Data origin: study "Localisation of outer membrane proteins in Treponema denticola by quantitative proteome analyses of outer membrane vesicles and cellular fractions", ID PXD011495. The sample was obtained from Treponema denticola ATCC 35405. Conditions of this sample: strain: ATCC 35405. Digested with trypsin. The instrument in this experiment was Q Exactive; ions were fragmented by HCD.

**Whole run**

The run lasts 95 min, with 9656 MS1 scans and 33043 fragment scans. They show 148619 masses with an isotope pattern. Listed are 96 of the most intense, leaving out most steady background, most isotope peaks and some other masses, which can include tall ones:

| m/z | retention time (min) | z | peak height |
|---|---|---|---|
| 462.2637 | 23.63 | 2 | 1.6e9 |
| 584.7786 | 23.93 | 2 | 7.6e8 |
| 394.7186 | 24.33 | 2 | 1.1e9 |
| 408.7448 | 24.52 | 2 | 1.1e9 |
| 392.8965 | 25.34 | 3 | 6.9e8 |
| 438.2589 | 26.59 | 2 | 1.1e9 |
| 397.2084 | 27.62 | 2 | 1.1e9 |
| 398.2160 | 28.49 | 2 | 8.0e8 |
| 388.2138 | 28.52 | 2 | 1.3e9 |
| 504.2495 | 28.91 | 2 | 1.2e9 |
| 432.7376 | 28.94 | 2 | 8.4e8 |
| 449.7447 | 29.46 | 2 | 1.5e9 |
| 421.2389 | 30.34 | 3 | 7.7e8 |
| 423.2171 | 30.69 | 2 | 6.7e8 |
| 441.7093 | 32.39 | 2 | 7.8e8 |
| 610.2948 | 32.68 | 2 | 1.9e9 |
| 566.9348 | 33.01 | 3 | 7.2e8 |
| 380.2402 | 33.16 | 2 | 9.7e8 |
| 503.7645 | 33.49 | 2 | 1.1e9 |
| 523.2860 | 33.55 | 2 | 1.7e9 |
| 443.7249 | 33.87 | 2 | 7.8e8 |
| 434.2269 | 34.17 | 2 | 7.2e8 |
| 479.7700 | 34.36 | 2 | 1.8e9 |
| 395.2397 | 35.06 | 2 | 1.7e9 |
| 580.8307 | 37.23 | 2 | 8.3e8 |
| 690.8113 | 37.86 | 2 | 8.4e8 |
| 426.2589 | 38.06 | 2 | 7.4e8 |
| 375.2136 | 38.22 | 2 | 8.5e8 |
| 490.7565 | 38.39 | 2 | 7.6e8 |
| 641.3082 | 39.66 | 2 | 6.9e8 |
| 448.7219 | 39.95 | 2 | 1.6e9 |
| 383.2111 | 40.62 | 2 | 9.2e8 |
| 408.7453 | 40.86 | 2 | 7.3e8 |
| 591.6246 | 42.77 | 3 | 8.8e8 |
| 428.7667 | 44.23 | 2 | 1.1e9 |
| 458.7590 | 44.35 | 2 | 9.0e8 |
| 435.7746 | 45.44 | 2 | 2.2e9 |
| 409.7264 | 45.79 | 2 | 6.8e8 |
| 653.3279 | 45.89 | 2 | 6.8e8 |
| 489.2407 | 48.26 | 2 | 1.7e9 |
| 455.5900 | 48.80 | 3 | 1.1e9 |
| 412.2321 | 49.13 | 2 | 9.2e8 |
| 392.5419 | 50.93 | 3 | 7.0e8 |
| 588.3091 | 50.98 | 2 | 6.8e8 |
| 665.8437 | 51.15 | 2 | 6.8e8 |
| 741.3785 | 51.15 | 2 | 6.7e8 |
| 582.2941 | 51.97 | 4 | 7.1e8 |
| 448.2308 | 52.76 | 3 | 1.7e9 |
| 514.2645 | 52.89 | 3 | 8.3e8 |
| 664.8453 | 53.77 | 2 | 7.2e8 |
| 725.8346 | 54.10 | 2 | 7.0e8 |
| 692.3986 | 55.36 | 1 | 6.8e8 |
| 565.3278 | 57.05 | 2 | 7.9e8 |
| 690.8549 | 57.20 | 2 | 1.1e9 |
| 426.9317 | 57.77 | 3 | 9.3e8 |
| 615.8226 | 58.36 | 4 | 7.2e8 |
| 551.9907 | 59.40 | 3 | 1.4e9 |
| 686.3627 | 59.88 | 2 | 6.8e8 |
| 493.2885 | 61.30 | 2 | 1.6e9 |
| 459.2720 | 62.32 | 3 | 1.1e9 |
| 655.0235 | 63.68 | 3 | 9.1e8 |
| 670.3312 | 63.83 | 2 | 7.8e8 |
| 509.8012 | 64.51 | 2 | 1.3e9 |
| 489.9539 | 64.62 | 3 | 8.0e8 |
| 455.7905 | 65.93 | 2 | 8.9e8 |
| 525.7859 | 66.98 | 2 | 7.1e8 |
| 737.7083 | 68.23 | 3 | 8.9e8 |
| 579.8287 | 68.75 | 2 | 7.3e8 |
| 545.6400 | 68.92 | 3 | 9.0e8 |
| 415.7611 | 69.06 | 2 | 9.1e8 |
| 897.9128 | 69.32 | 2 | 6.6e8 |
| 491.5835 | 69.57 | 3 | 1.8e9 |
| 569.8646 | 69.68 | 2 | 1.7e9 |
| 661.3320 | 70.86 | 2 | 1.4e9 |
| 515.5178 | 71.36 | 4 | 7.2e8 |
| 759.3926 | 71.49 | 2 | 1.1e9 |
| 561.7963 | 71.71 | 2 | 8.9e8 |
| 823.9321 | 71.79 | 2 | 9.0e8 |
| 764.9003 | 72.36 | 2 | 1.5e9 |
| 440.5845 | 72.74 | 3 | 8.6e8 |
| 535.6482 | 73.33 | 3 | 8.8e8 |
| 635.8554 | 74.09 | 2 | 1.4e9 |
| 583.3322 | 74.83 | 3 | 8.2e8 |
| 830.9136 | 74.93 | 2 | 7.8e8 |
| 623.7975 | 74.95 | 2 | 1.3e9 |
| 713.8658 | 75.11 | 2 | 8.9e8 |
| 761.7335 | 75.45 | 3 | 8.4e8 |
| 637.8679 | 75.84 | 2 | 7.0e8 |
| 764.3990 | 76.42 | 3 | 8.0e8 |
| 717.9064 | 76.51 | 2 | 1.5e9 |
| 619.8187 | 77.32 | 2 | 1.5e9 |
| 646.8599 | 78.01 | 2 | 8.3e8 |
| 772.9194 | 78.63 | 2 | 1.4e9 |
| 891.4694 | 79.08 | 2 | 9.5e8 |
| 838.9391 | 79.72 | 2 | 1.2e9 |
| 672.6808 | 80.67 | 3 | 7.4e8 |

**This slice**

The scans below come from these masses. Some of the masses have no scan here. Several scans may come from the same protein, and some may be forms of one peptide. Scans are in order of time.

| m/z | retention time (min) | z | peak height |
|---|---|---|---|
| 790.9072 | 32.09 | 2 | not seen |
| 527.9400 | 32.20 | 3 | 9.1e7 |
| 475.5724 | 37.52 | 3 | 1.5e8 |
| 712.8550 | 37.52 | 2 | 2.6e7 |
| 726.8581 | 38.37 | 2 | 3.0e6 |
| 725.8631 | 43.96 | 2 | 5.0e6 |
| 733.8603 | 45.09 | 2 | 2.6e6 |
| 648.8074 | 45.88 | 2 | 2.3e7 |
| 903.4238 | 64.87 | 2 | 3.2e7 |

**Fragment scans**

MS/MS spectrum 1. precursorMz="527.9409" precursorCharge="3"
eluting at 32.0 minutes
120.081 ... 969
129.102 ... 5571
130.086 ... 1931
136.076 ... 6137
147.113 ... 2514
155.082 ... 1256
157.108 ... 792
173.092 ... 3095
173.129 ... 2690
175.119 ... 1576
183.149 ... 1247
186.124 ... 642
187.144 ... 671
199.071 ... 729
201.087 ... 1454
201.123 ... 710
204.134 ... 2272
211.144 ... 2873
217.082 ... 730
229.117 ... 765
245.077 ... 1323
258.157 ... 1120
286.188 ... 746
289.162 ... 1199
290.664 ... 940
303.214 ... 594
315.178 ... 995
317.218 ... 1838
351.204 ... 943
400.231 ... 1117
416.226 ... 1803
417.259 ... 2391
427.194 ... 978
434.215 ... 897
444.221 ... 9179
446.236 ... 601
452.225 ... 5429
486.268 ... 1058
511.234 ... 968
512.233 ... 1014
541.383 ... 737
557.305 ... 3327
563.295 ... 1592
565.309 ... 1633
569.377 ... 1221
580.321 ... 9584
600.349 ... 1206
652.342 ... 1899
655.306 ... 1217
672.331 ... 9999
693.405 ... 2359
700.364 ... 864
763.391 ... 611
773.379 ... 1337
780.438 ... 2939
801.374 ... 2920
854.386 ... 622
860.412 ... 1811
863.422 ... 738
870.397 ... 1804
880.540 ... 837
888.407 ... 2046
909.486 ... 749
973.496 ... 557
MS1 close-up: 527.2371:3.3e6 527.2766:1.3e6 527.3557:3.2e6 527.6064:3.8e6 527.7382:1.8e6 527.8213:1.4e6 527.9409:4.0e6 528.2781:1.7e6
Fragment ions: y1+ +K 147.113, y2+ +R 303.214, y3+ +N 417.259, y4+ +Y 580.321, y4++ 290.664, y5+ +I 693.405, y6+ +S 780.438, y7+ +E 909.486, b2+ +RT 258.157, b3+ +G 315.178, b4+ +E 444.221, b5+ +L 557.305, b6+ +D 672.331, b7+ +E 801.374, b8+ +S 888.407, y1-H2O+ 129.102, y1-NH3+ 130.086, y2-NH3+ 286.188, y3-NH3+ 400.231, y4-NH3+ 563.295, y7-H2O++ 446.236, b4-NH3+ 427.194, b6-NH3+ 655.306, b8-H2O+ 870.397, a4+ 416.226, a7+ 773.379, a8+ 860.412, internal-SI-CO 173.129, internal-ES-H2O 199.071, internal-SI 201.123, internal-ES 217.082, internal-LD 229.117, internal-DE 245.077, internal-YNR 434.215, imm Y 136.076
Suggested sequence: RTGELDESIYNRK at M+1
Chance of being right: 99%
Source protein: Sodium/dicarboxylate symporter family protein (TDE_0130, Q73RF9)

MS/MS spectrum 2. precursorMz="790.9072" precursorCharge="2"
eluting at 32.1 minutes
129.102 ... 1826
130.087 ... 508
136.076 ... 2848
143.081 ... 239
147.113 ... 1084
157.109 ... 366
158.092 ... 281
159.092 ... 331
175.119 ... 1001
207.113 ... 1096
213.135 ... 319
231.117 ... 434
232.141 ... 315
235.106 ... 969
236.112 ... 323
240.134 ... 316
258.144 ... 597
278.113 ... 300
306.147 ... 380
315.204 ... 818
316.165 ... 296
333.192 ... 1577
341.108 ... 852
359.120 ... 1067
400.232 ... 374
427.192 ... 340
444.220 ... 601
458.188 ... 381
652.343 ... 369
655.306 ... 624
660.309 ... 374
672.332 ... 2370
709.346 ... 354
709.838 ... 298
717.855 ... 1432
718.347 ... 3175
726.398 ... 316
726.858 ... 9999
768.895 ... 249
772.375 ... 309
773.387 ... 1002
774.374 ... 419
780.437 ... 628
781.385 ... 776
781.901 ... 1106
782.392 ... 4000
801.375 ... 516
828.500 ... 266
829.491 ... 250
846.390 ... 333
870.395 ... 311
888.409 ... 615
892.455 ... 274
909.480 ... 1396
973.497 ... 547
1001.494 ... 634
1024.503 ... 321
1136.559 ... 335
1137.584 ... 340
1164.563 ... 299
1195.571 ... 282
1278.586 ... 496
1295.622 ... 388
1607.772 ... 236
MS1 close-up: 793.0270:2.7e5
Fragment ions: y1+ +K 147.113, y6+ 780.437, y7+ +E 909.480, y8+ +D 1024.503, y9+ +L 1137.584, b4+ 444.220, b6+ +LD 672.332, b7+ +E 801.375, b8+ +S 888.409, b9+ +I 1001.494, b10+ +Y 1164.563, b11+ +N 1278.586, b12++ +R 717.855, y1-H2O+ 129.102, y1-NH3+ 130.087, y3-NH3+ 400.232, y7-NH3+ 892.455, b4-NH3+ 427.192, b6-NH3+ 655.306, b8-H2O+ 870.395, b12-NH3++ 709.346, a9+ 973.497, a10+ 1136.559, prec-H2O++ 781.901, prec-NH3++ 782.392, imm Y 136.076
Suggested sequence: RTGELDESIYNRK
Chance of being right: 99%
Source protein: Sodium/dicarboxylate symporter family protein (TDE_0130, Q73RF9)

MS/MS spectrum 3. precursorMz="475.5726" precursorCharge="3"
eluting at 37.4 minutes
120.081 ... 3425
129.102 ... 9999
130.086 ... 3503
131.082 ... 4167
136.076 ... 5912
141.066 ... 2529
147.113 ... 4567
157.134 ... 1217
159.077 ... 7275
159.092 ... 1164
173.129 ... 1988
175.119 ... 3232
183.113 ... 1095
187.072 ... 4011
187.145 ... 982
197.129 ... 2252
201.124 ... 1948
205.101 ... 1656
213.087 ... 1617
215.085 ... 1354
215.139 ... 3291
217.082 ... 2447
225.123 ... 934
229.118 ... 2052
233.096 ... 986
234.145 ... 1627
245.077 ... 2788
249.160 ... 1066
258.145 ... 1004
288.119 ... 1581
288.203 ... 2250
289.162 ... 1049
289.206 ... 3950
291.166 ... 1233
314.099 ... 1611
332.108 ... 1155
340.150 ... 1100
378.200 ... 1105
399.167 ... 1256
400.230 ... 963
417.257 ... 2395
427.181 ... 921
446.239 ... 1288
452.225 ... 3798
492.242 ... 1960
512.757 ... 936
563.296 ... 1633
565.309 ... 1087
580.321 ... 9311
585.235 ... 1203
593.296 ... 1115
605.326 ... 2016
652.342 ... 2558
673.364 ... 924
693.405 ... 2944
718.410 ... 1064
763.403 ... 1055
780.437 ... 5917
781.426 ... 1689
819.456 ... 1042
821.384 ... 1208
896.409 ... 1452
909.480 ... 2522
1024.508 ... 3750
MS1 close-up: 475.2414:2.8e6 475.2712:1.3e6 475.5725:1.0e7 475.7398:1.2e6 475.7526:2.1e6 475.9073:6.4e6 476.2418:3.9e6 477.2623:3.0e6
Compared with scan 2, the neutral mass is about 156.10 Da lighter. The peaks in common include that scan's y1+, y6+, y7+ and y8+. Moved by the same mass: that scan's b4+ to 288.119 (b3+ here).
Fragment ions: y1+ +K 147.113, y3+ +NR 417.257, y4+ +Y 580.321, y5+ +I 693.405, y6+ +S 780.437, y7+ +E 909.480, y8+ +D 1024.508, y8++ 512.757, b2+ +TG 159.077, b3+ +E 288.119, y1-H2O+ 129.102, y1-NH3+ 130.086, y3-NH3+ 400.230, y4-NH3+ 563.296, y7-H2O++ 446.239, b2-H2O+ 141.066, a2+ 131.082, internal-SI-CO 173.129, internal-SI-H2O 183.113, internal-GE 187.072, internal-SI 201.124, internal-ES 217.082, internal-LD 229.118, internal-DE 245.077, internal-DES-H2O 314.099, internal-DES 332.108, imm Y 136.076
Suggested sequence: TGELDESIYNRK
Chance of being right: 99%
Source protein: Sodium/dicarboxylate symporter family protein (TDE_0130, Q73RF9)

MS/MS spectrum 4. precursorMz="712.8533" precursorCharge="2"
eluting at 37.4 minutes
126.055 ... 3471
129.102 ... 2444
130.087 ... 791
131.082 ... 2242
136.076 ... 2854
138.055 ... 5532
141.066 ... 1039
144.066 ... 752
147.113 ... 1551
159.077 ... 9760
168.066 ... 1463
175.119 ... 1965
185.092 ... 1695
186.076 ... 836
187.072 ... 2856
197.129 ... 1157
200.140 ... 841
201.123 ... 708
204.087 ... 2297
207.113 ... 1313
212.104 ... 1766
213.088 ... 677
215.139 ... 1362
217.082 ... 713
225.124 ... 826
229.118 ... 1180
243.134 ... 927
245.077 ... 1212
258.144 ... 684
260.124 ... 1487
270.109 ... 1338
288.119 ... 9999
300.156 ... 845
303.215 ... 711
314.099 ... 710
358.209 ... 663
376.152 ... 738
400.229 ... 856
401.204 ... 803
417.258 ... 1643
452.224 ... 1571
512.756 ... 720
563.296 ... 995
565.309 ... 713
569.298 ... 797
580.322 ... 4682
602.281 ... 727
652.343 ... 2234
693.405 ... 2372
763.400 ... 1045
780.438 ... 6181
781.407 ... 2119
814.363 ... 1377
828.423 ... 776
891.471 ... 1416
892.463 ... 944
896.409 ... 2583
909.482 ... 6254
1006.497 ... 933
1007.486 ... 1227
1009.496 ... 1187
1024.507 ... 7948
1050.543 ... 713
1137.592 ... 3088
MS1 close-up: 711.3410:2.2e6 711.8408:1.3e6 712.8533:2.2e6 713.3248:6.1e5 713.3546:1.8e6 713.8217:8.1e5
The same neutral mass as scan 3, in a different charge state and at about the same time. Shared peaks include that scan's y1+, y3+, y4+, y5+, y6+, y7+, y8+ and y8++.
Fragment ions: y1+ +K 147.113, y2+ +R 303.215, y3+ +N 417.258, y4+ +Y 580.322, y5+ +I 693.405, y6+ +S 780.438, y7+ +E 909.482, y8+ +D 1024.507, y8++ 512.756, y9+ +L 1137.592, y9++ 569.298, b2+ +TG 159.077, b3+ +E 288.119, b4+ +L 401.204, y1-H2O+ 129.102, y1-NH3+ 130.087, y3-NH3+ 400.229, y4-NH3+ 563.296, y7-H2O+ 891.471, y8-H2O+ 1006.497, y8-NH3+ 1007.486, b2-H2O+ 141.066, b3-H2O+ 270.109, a2+ 131.082, a3+ 260.124, internal-GE 187.072, internal-SI 201.123, internal-EL-CO 215.139, internal-ES 217.082, internal-EL-H2O 225.124, internal-LD 229.118, internal-EL 243.134, internal-DE 245.077, internal-GEL 300.156, imm Y 136.076
Suggested sequence: TGELDESIYNRK
Chance of being right: 99%
Source protein: Sodium/dicarboxylate symporter family protein (TDE_0130, Q73RF9)

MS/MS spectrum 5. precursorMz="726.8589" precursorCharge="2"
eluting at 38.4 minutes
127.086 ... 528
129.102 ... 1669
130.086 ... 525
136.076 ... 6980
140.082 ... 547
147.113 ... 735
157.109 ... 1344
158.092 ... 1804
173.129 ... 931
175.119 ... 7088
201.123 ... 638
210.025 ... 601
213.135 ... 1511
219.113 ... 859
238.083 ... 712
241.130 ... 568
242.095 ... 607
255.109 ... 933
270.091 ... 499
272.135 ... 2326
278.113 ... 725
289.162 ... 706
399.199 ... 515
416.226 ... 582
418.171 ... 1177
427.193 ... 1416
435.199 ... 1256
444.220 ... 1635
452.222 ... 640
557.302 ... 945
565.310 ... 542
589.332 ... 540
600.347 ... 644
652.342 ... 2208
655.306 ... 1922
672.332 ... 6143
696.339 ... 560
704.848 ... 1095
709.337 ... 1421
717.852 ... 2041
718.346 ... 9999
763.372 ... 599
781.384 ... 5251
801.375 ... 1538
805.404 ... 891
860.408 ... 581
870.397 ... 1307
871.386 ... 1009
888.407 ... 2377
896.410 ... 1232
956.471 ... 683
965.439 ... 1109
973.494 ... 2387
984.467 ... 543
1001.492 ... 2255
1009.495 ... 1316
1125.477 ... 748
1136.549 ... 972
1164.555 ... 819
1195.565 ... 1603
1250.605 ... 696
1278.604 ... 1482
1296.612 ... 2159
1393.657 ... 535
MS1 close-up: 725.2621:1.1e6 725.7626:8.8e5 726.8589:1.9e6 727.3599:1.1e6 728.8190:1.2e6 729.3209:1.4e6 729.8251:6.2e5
Compared with scan 2, this peptide measures about 128.10 Da lighter. Shared peaks include that scan's b4+, b6+, b7+, b8+, b9+, b10+ and b11+. Shifted by that mass: scan 2's y6+ to 652.342 (y5+ here), y7+ to 781.384 (y6+ here), y8+ to 896.410 (y7+ here), y9+ to 1009.495 (y8+ here).
Fragment ions: y1+ +R 175.119, y2+ +N 289.162, y3+ +Y 452.222, y4+ +I 565.310, y5+ +S 652.342, y6+ +E 781.384, y7+ +D 896.410, y8+ +L 1009.495, y10+ +GE 1195.565, y11+ +T 1296.612, b4+ 444.220, b5+ +L 557.302, b6+ +D 672.332, b7+ +E 801.375, b8+ +S 888.407, b9+ +I 1001.492, b10+ +Y 1164.555, b11+ +N 1278.604, y1-H2O+ 157.109, y1-NH3+ 158.092, y2-NH3+ 272.135, y3-NH3+ 435.199, y6-H2O+ 763.372, b2-NH3+ 241.130, b4-NH3+ 427.193, b6-NH3+ 655.306, b8-H2O+ 870.397, b8-NH3+ 871.386, b9-NH3+ 984.467, a4+ 416.226, a8+ 860.408, a9+ 973.494, a11+ 1250.605, prec-H2O++ 717.852, prec-NH3++ 718.346, internal-SI-CO 173.129, internal-SI 201.123, internal-YN 278.113, imm Y 136.076
Suggested sequence: RTGELDESIYNR
Chance of being right: 99%
Source protein: Sodium/dicarboxylate symporter family protein (TDE_0130, Q73RF9)

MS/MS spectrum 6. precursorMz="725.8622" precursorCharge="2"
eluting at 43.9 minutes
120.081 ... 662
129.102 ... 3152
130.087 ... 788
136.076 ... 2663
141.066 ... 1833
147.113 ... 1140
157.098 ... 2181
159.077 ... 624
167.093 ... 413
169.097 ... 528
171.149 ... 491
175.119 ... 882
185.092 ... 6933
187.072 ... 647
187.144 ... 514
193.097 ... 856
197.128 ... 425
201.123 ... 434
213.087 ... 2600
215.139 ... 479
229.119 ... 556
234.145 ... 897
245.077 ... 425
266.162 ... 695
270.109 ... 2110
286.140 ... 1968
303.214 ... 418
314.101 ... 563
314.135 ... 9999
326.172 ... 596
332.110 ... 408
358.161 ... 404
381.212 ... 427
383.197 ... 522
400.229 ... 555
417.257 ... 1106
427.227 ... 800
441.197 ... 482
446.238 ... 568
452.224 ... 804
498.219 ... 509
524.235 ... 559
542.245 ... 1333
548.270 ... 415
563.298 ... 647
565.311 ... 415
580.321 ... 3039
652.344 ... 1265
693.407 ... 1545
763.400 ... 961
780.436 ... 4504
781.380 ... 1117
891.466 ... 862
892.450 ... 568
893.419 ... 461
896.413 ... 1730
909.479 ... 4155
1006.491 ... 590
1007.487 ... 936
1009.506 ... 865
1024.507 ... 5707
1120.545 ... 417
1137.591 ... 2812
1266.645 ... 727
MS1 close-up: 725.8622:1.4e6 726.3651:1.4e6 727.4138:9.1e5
Against scan 3, this peptide measures about 26.01 Da heavier. Shared peaks include that scan's y1+, y3+, y4+, y5+, y6+, y7+ and y8+. Moved by the same mass: that scan's b2+ to 185.092, b3+ to 314.135.
Fragment ions: y1+ +K 147.113, y2+ +R 303.214, y3+ +N 417.257, y4+ +Y 580.321, y5+ +I 693.407, y6+ +S 780.436, y7+ +E 909.479, y8+ +D 1024.507, y9+ +L 1137.591, y10+ +E 1266.645, b2+ +[+26.0157]-TG 185.092, b3+ +E 314.135, b5+ +LD 542.245, y1-H2O+ 129.102, y1-NH3+ 130.087, y3-NH3+ 400.229, y4-NH3+ 563.298, y7-H2O+ 891.466, y7-NH3+ 892.450, y7-H2O++ 446.238, y8-H2O+ 1006.491, y8-NH3+ 1007.487, b5-H2O+ 524.235, a2+ 157.098, a3+ 286.140, internal-GE-CO 159.077, internal-GE 187.072, internal-SI 201.123, internal-LD 229.119, internal-DE 245.077, internal-DES-H2O 314.101, internal-DES 332.110, internal-ELD 358.161, imm Y 136.076
Suggested sequence: [+26.0157]-TGELDESIYNRK
Chance of being right: 85%
Alternative assignments: something unlisted (15%)
Source protein: Sodium/dicarboxylate symporter family protein (TDE_0130, Q73RF9)

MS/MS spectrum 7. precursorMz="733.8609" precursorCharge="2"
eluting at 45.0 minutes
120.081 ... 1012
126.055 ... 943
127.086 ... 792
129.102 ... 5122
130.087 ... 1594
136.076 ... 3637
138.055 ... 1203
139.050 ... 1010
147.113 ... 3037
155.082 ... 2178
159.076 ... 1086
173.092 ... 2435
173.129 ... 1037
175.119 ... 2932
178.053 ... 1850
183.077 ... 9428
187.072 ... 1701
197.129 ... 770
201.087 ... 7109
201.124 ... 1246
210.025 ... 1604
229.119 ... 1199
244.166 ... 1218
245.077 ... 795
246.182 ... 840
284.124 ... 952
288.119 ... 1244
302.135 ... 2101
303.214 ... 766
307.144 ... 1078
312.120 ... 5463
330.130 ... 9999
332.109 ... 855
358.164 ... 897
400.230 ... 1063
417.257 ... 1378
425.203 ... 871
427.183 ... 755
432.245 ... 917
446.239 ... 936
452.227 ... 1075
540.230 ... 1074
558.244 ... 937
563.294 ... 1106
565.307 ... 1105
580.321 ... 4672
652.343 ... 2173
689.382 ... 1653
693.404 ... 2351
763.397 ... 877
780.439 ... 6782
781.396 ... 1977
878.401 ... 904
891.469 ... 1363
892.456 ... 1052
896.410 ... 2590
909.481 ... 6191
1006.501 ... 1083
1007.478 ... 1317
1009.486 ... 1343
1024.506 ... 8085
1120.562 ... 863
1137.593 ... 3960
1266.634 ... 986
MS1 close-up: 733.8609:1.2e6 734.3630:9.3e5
Against scan 3, the neutral mass is about 42.01 Da heavier. The peaks in common include that scan's y1+, y3+, y4+, y5+, y6+, y7+ and y8+. Shifted by that mass: scan 3's b2+ to 201.087, b3+ to 330.130.
Fragment ions: y1+ +K 147.113, y2+ +R 303.214, y3+ +N 417.257, y4+ +Y 580.321, y5+ +I 693.404, y6+ +S 780.439, y7+ +E 909.481, y8+ +D 1024.506, y9+ +L 1137.593, y10+ +E 1266.634, b2+ +[+42.0106]-TG 201.087, b3+ +E 330.130, b5+ +LD 558.244, y1-H2O+ 129.102, y1-NH3+ 130.087, y3-NH3+ 400.230, y4-NH3+ 563.294, y7-H2O+ 891.469, y7-NH3+ 892.456, y7-H2O++ 446.239, y8-H2O+ 1006.501, y8-NH3+ 1007.478, y9-NH3+ 1120.562, b2-H2O+ 183.077, b3-H2O+ 312.120, b4-H2O+ 425.203, b5-H2O+ 540.230, a2+ 173.092, a3+ 302.135, internal-GE-CO 159.076, internal-SI-CO 173.129, internal-GE 187.072, internal-SI 201.124, internal-LD 229.119, internal-DE 245.077, internal-DES 332.109, imm Y 136.076
Suggested sequence: [+42.0106]-TGELDESIYNRK
Chance of being right: 85%
Alternative assignments: something unlisted (15%)
Source protein: Sodium/dicarboxylate symporter family protein (TDE_0130, Q73RF9)

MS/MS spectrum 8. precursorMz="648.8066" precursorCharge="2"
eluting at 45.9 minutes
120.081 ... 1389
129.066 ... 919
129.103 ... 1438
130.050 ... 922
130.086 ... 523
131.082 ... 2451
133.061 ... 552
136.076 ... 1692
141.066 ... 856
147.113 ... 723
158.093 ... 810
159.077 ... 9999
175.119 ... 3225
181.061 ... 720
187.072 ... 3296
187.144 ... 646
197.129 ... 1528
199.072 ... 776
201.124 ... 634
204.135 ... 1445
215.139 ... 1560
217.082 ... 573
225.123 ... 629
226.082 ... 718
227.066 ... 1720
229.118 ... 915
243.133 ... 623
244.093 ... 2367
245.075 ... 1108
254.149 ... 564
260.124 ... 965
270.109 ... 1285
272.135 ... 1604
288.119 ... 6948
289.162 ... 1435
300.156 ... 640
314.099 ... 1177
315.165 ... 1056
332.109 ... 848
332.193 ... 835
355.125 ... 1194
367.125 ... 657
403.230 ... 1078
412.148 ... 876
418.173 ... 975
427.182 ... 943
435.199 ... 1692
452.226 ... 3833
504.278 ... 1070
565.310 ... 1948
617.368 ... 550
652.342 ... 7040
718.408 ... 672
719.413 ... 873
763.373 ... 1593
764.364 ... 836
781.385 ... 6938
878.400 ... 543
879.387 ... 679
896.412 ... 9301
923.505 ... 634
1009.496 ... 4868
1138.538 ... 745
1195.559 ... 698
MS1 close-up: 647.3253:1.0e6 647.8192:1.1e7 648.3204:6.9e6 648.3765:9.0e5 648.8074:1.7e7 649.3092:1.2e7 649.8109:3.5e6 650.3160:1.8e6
Against scan 4, the neutral mass is about 128.09 Da lighter. Shared peaks include scan 4's b2+ and b3+. Moved by the same mass: scan 4's y2+ to 175.119 (y1+ here), y3+ to 289.162 (y2+ here), y4+ to 452.226 (y3+ here), y5+ to 565.310 (y4+ here), y6+ to 652.342 (y5+ here).
Fragment ions: y1+ +R 175.119, y2+ +N 289.162, y3+ +Y 452.226, y4+ +I 565.310, y5+ +S 652.342, y6+ +E 781.385, y7+ +D 896.412, y8+ +L 1009.496, y9+ +E 1138.538, y10+ +G 1195.559, b2+ +TG 159.077, b3+ +E 288.119, y1-NH3+ 158.093, y2-NH3+ 272.135, y3-NH3+ 435.199, y6-H2O+ 763.373, y6-NH3+ 764.364, y7-H2O+ 878.400, y7-NH3+ 879.387, b2-H2O+ 141.066, b3-H2O+ 270.109, a2+ 131.082, a3+ 260.124, internal-GE 187.072, internal-ES-H2O 199.072, internal-SI 201.124, internal-EL-CO 215.139, internal-ES 217.082, internal-EL-H2O 225.123, internal-DE-H2O 227.066, internal-LD 229.118, internal-EL 243.133, internal-DE 245.075, internal-GEL 300.156, internal-DES-H2O 314.099, internal-DES 332.109, imm Y 136.076
Suggested sequence: TGELDESIYNR
Chance of being right: 99%
Source protein: Sodium/dicarboxylate symporter family protein (TDE_0130, Q73RF9)

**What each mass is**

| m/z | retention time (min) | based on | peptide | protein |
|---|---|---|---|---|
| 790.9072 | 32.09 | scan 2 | RTGELDESIYNRK | Sodium/dicarboxylate symporter family protein (Q73RF9) |
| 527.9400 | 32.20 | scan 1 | RTGELDESIYNRK at M+1 | Sodium/dicarboxylate symporter family protein (Q73RF9) |
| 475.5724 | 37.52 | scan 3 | TGELDESIYNRK | Sodium/dicarboxylate symporter family protein (Q73RF9) |
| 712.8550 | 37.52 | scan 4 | TGELDESIYNRK | Sodium/dicarboxylate symporter family protein (Q73RF9) |
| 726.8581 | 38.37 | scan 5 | RTGELDESIYNR | Sodium/dicarboxylate symporter family protein (Q73RF9) |
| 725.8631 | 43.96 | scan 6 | [+26.0157]-TGELDESIYNRK | Sodium/dicarboxylate symporter family protein (Q73RF9) |
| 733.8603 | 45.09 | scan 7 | [+42.0106]-TGELDESIYNRK | Sodium/dicarboxylate symporter family protein (Q73RF9) |
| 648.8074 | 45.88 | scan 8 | TGELDESIYNR | Sodium/dicarboxylate symporter family protein (Q73RF9) |
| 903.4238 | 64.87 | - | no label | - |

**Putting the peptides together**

- Scans 1, 2, 3, 4, 5, 6, 7 and 8: 4 peptides of Sodium/dicarboxylate symporter family protein (TDE_0130, Q73RF9). These scans cover residues 440-452 of its 457 residues.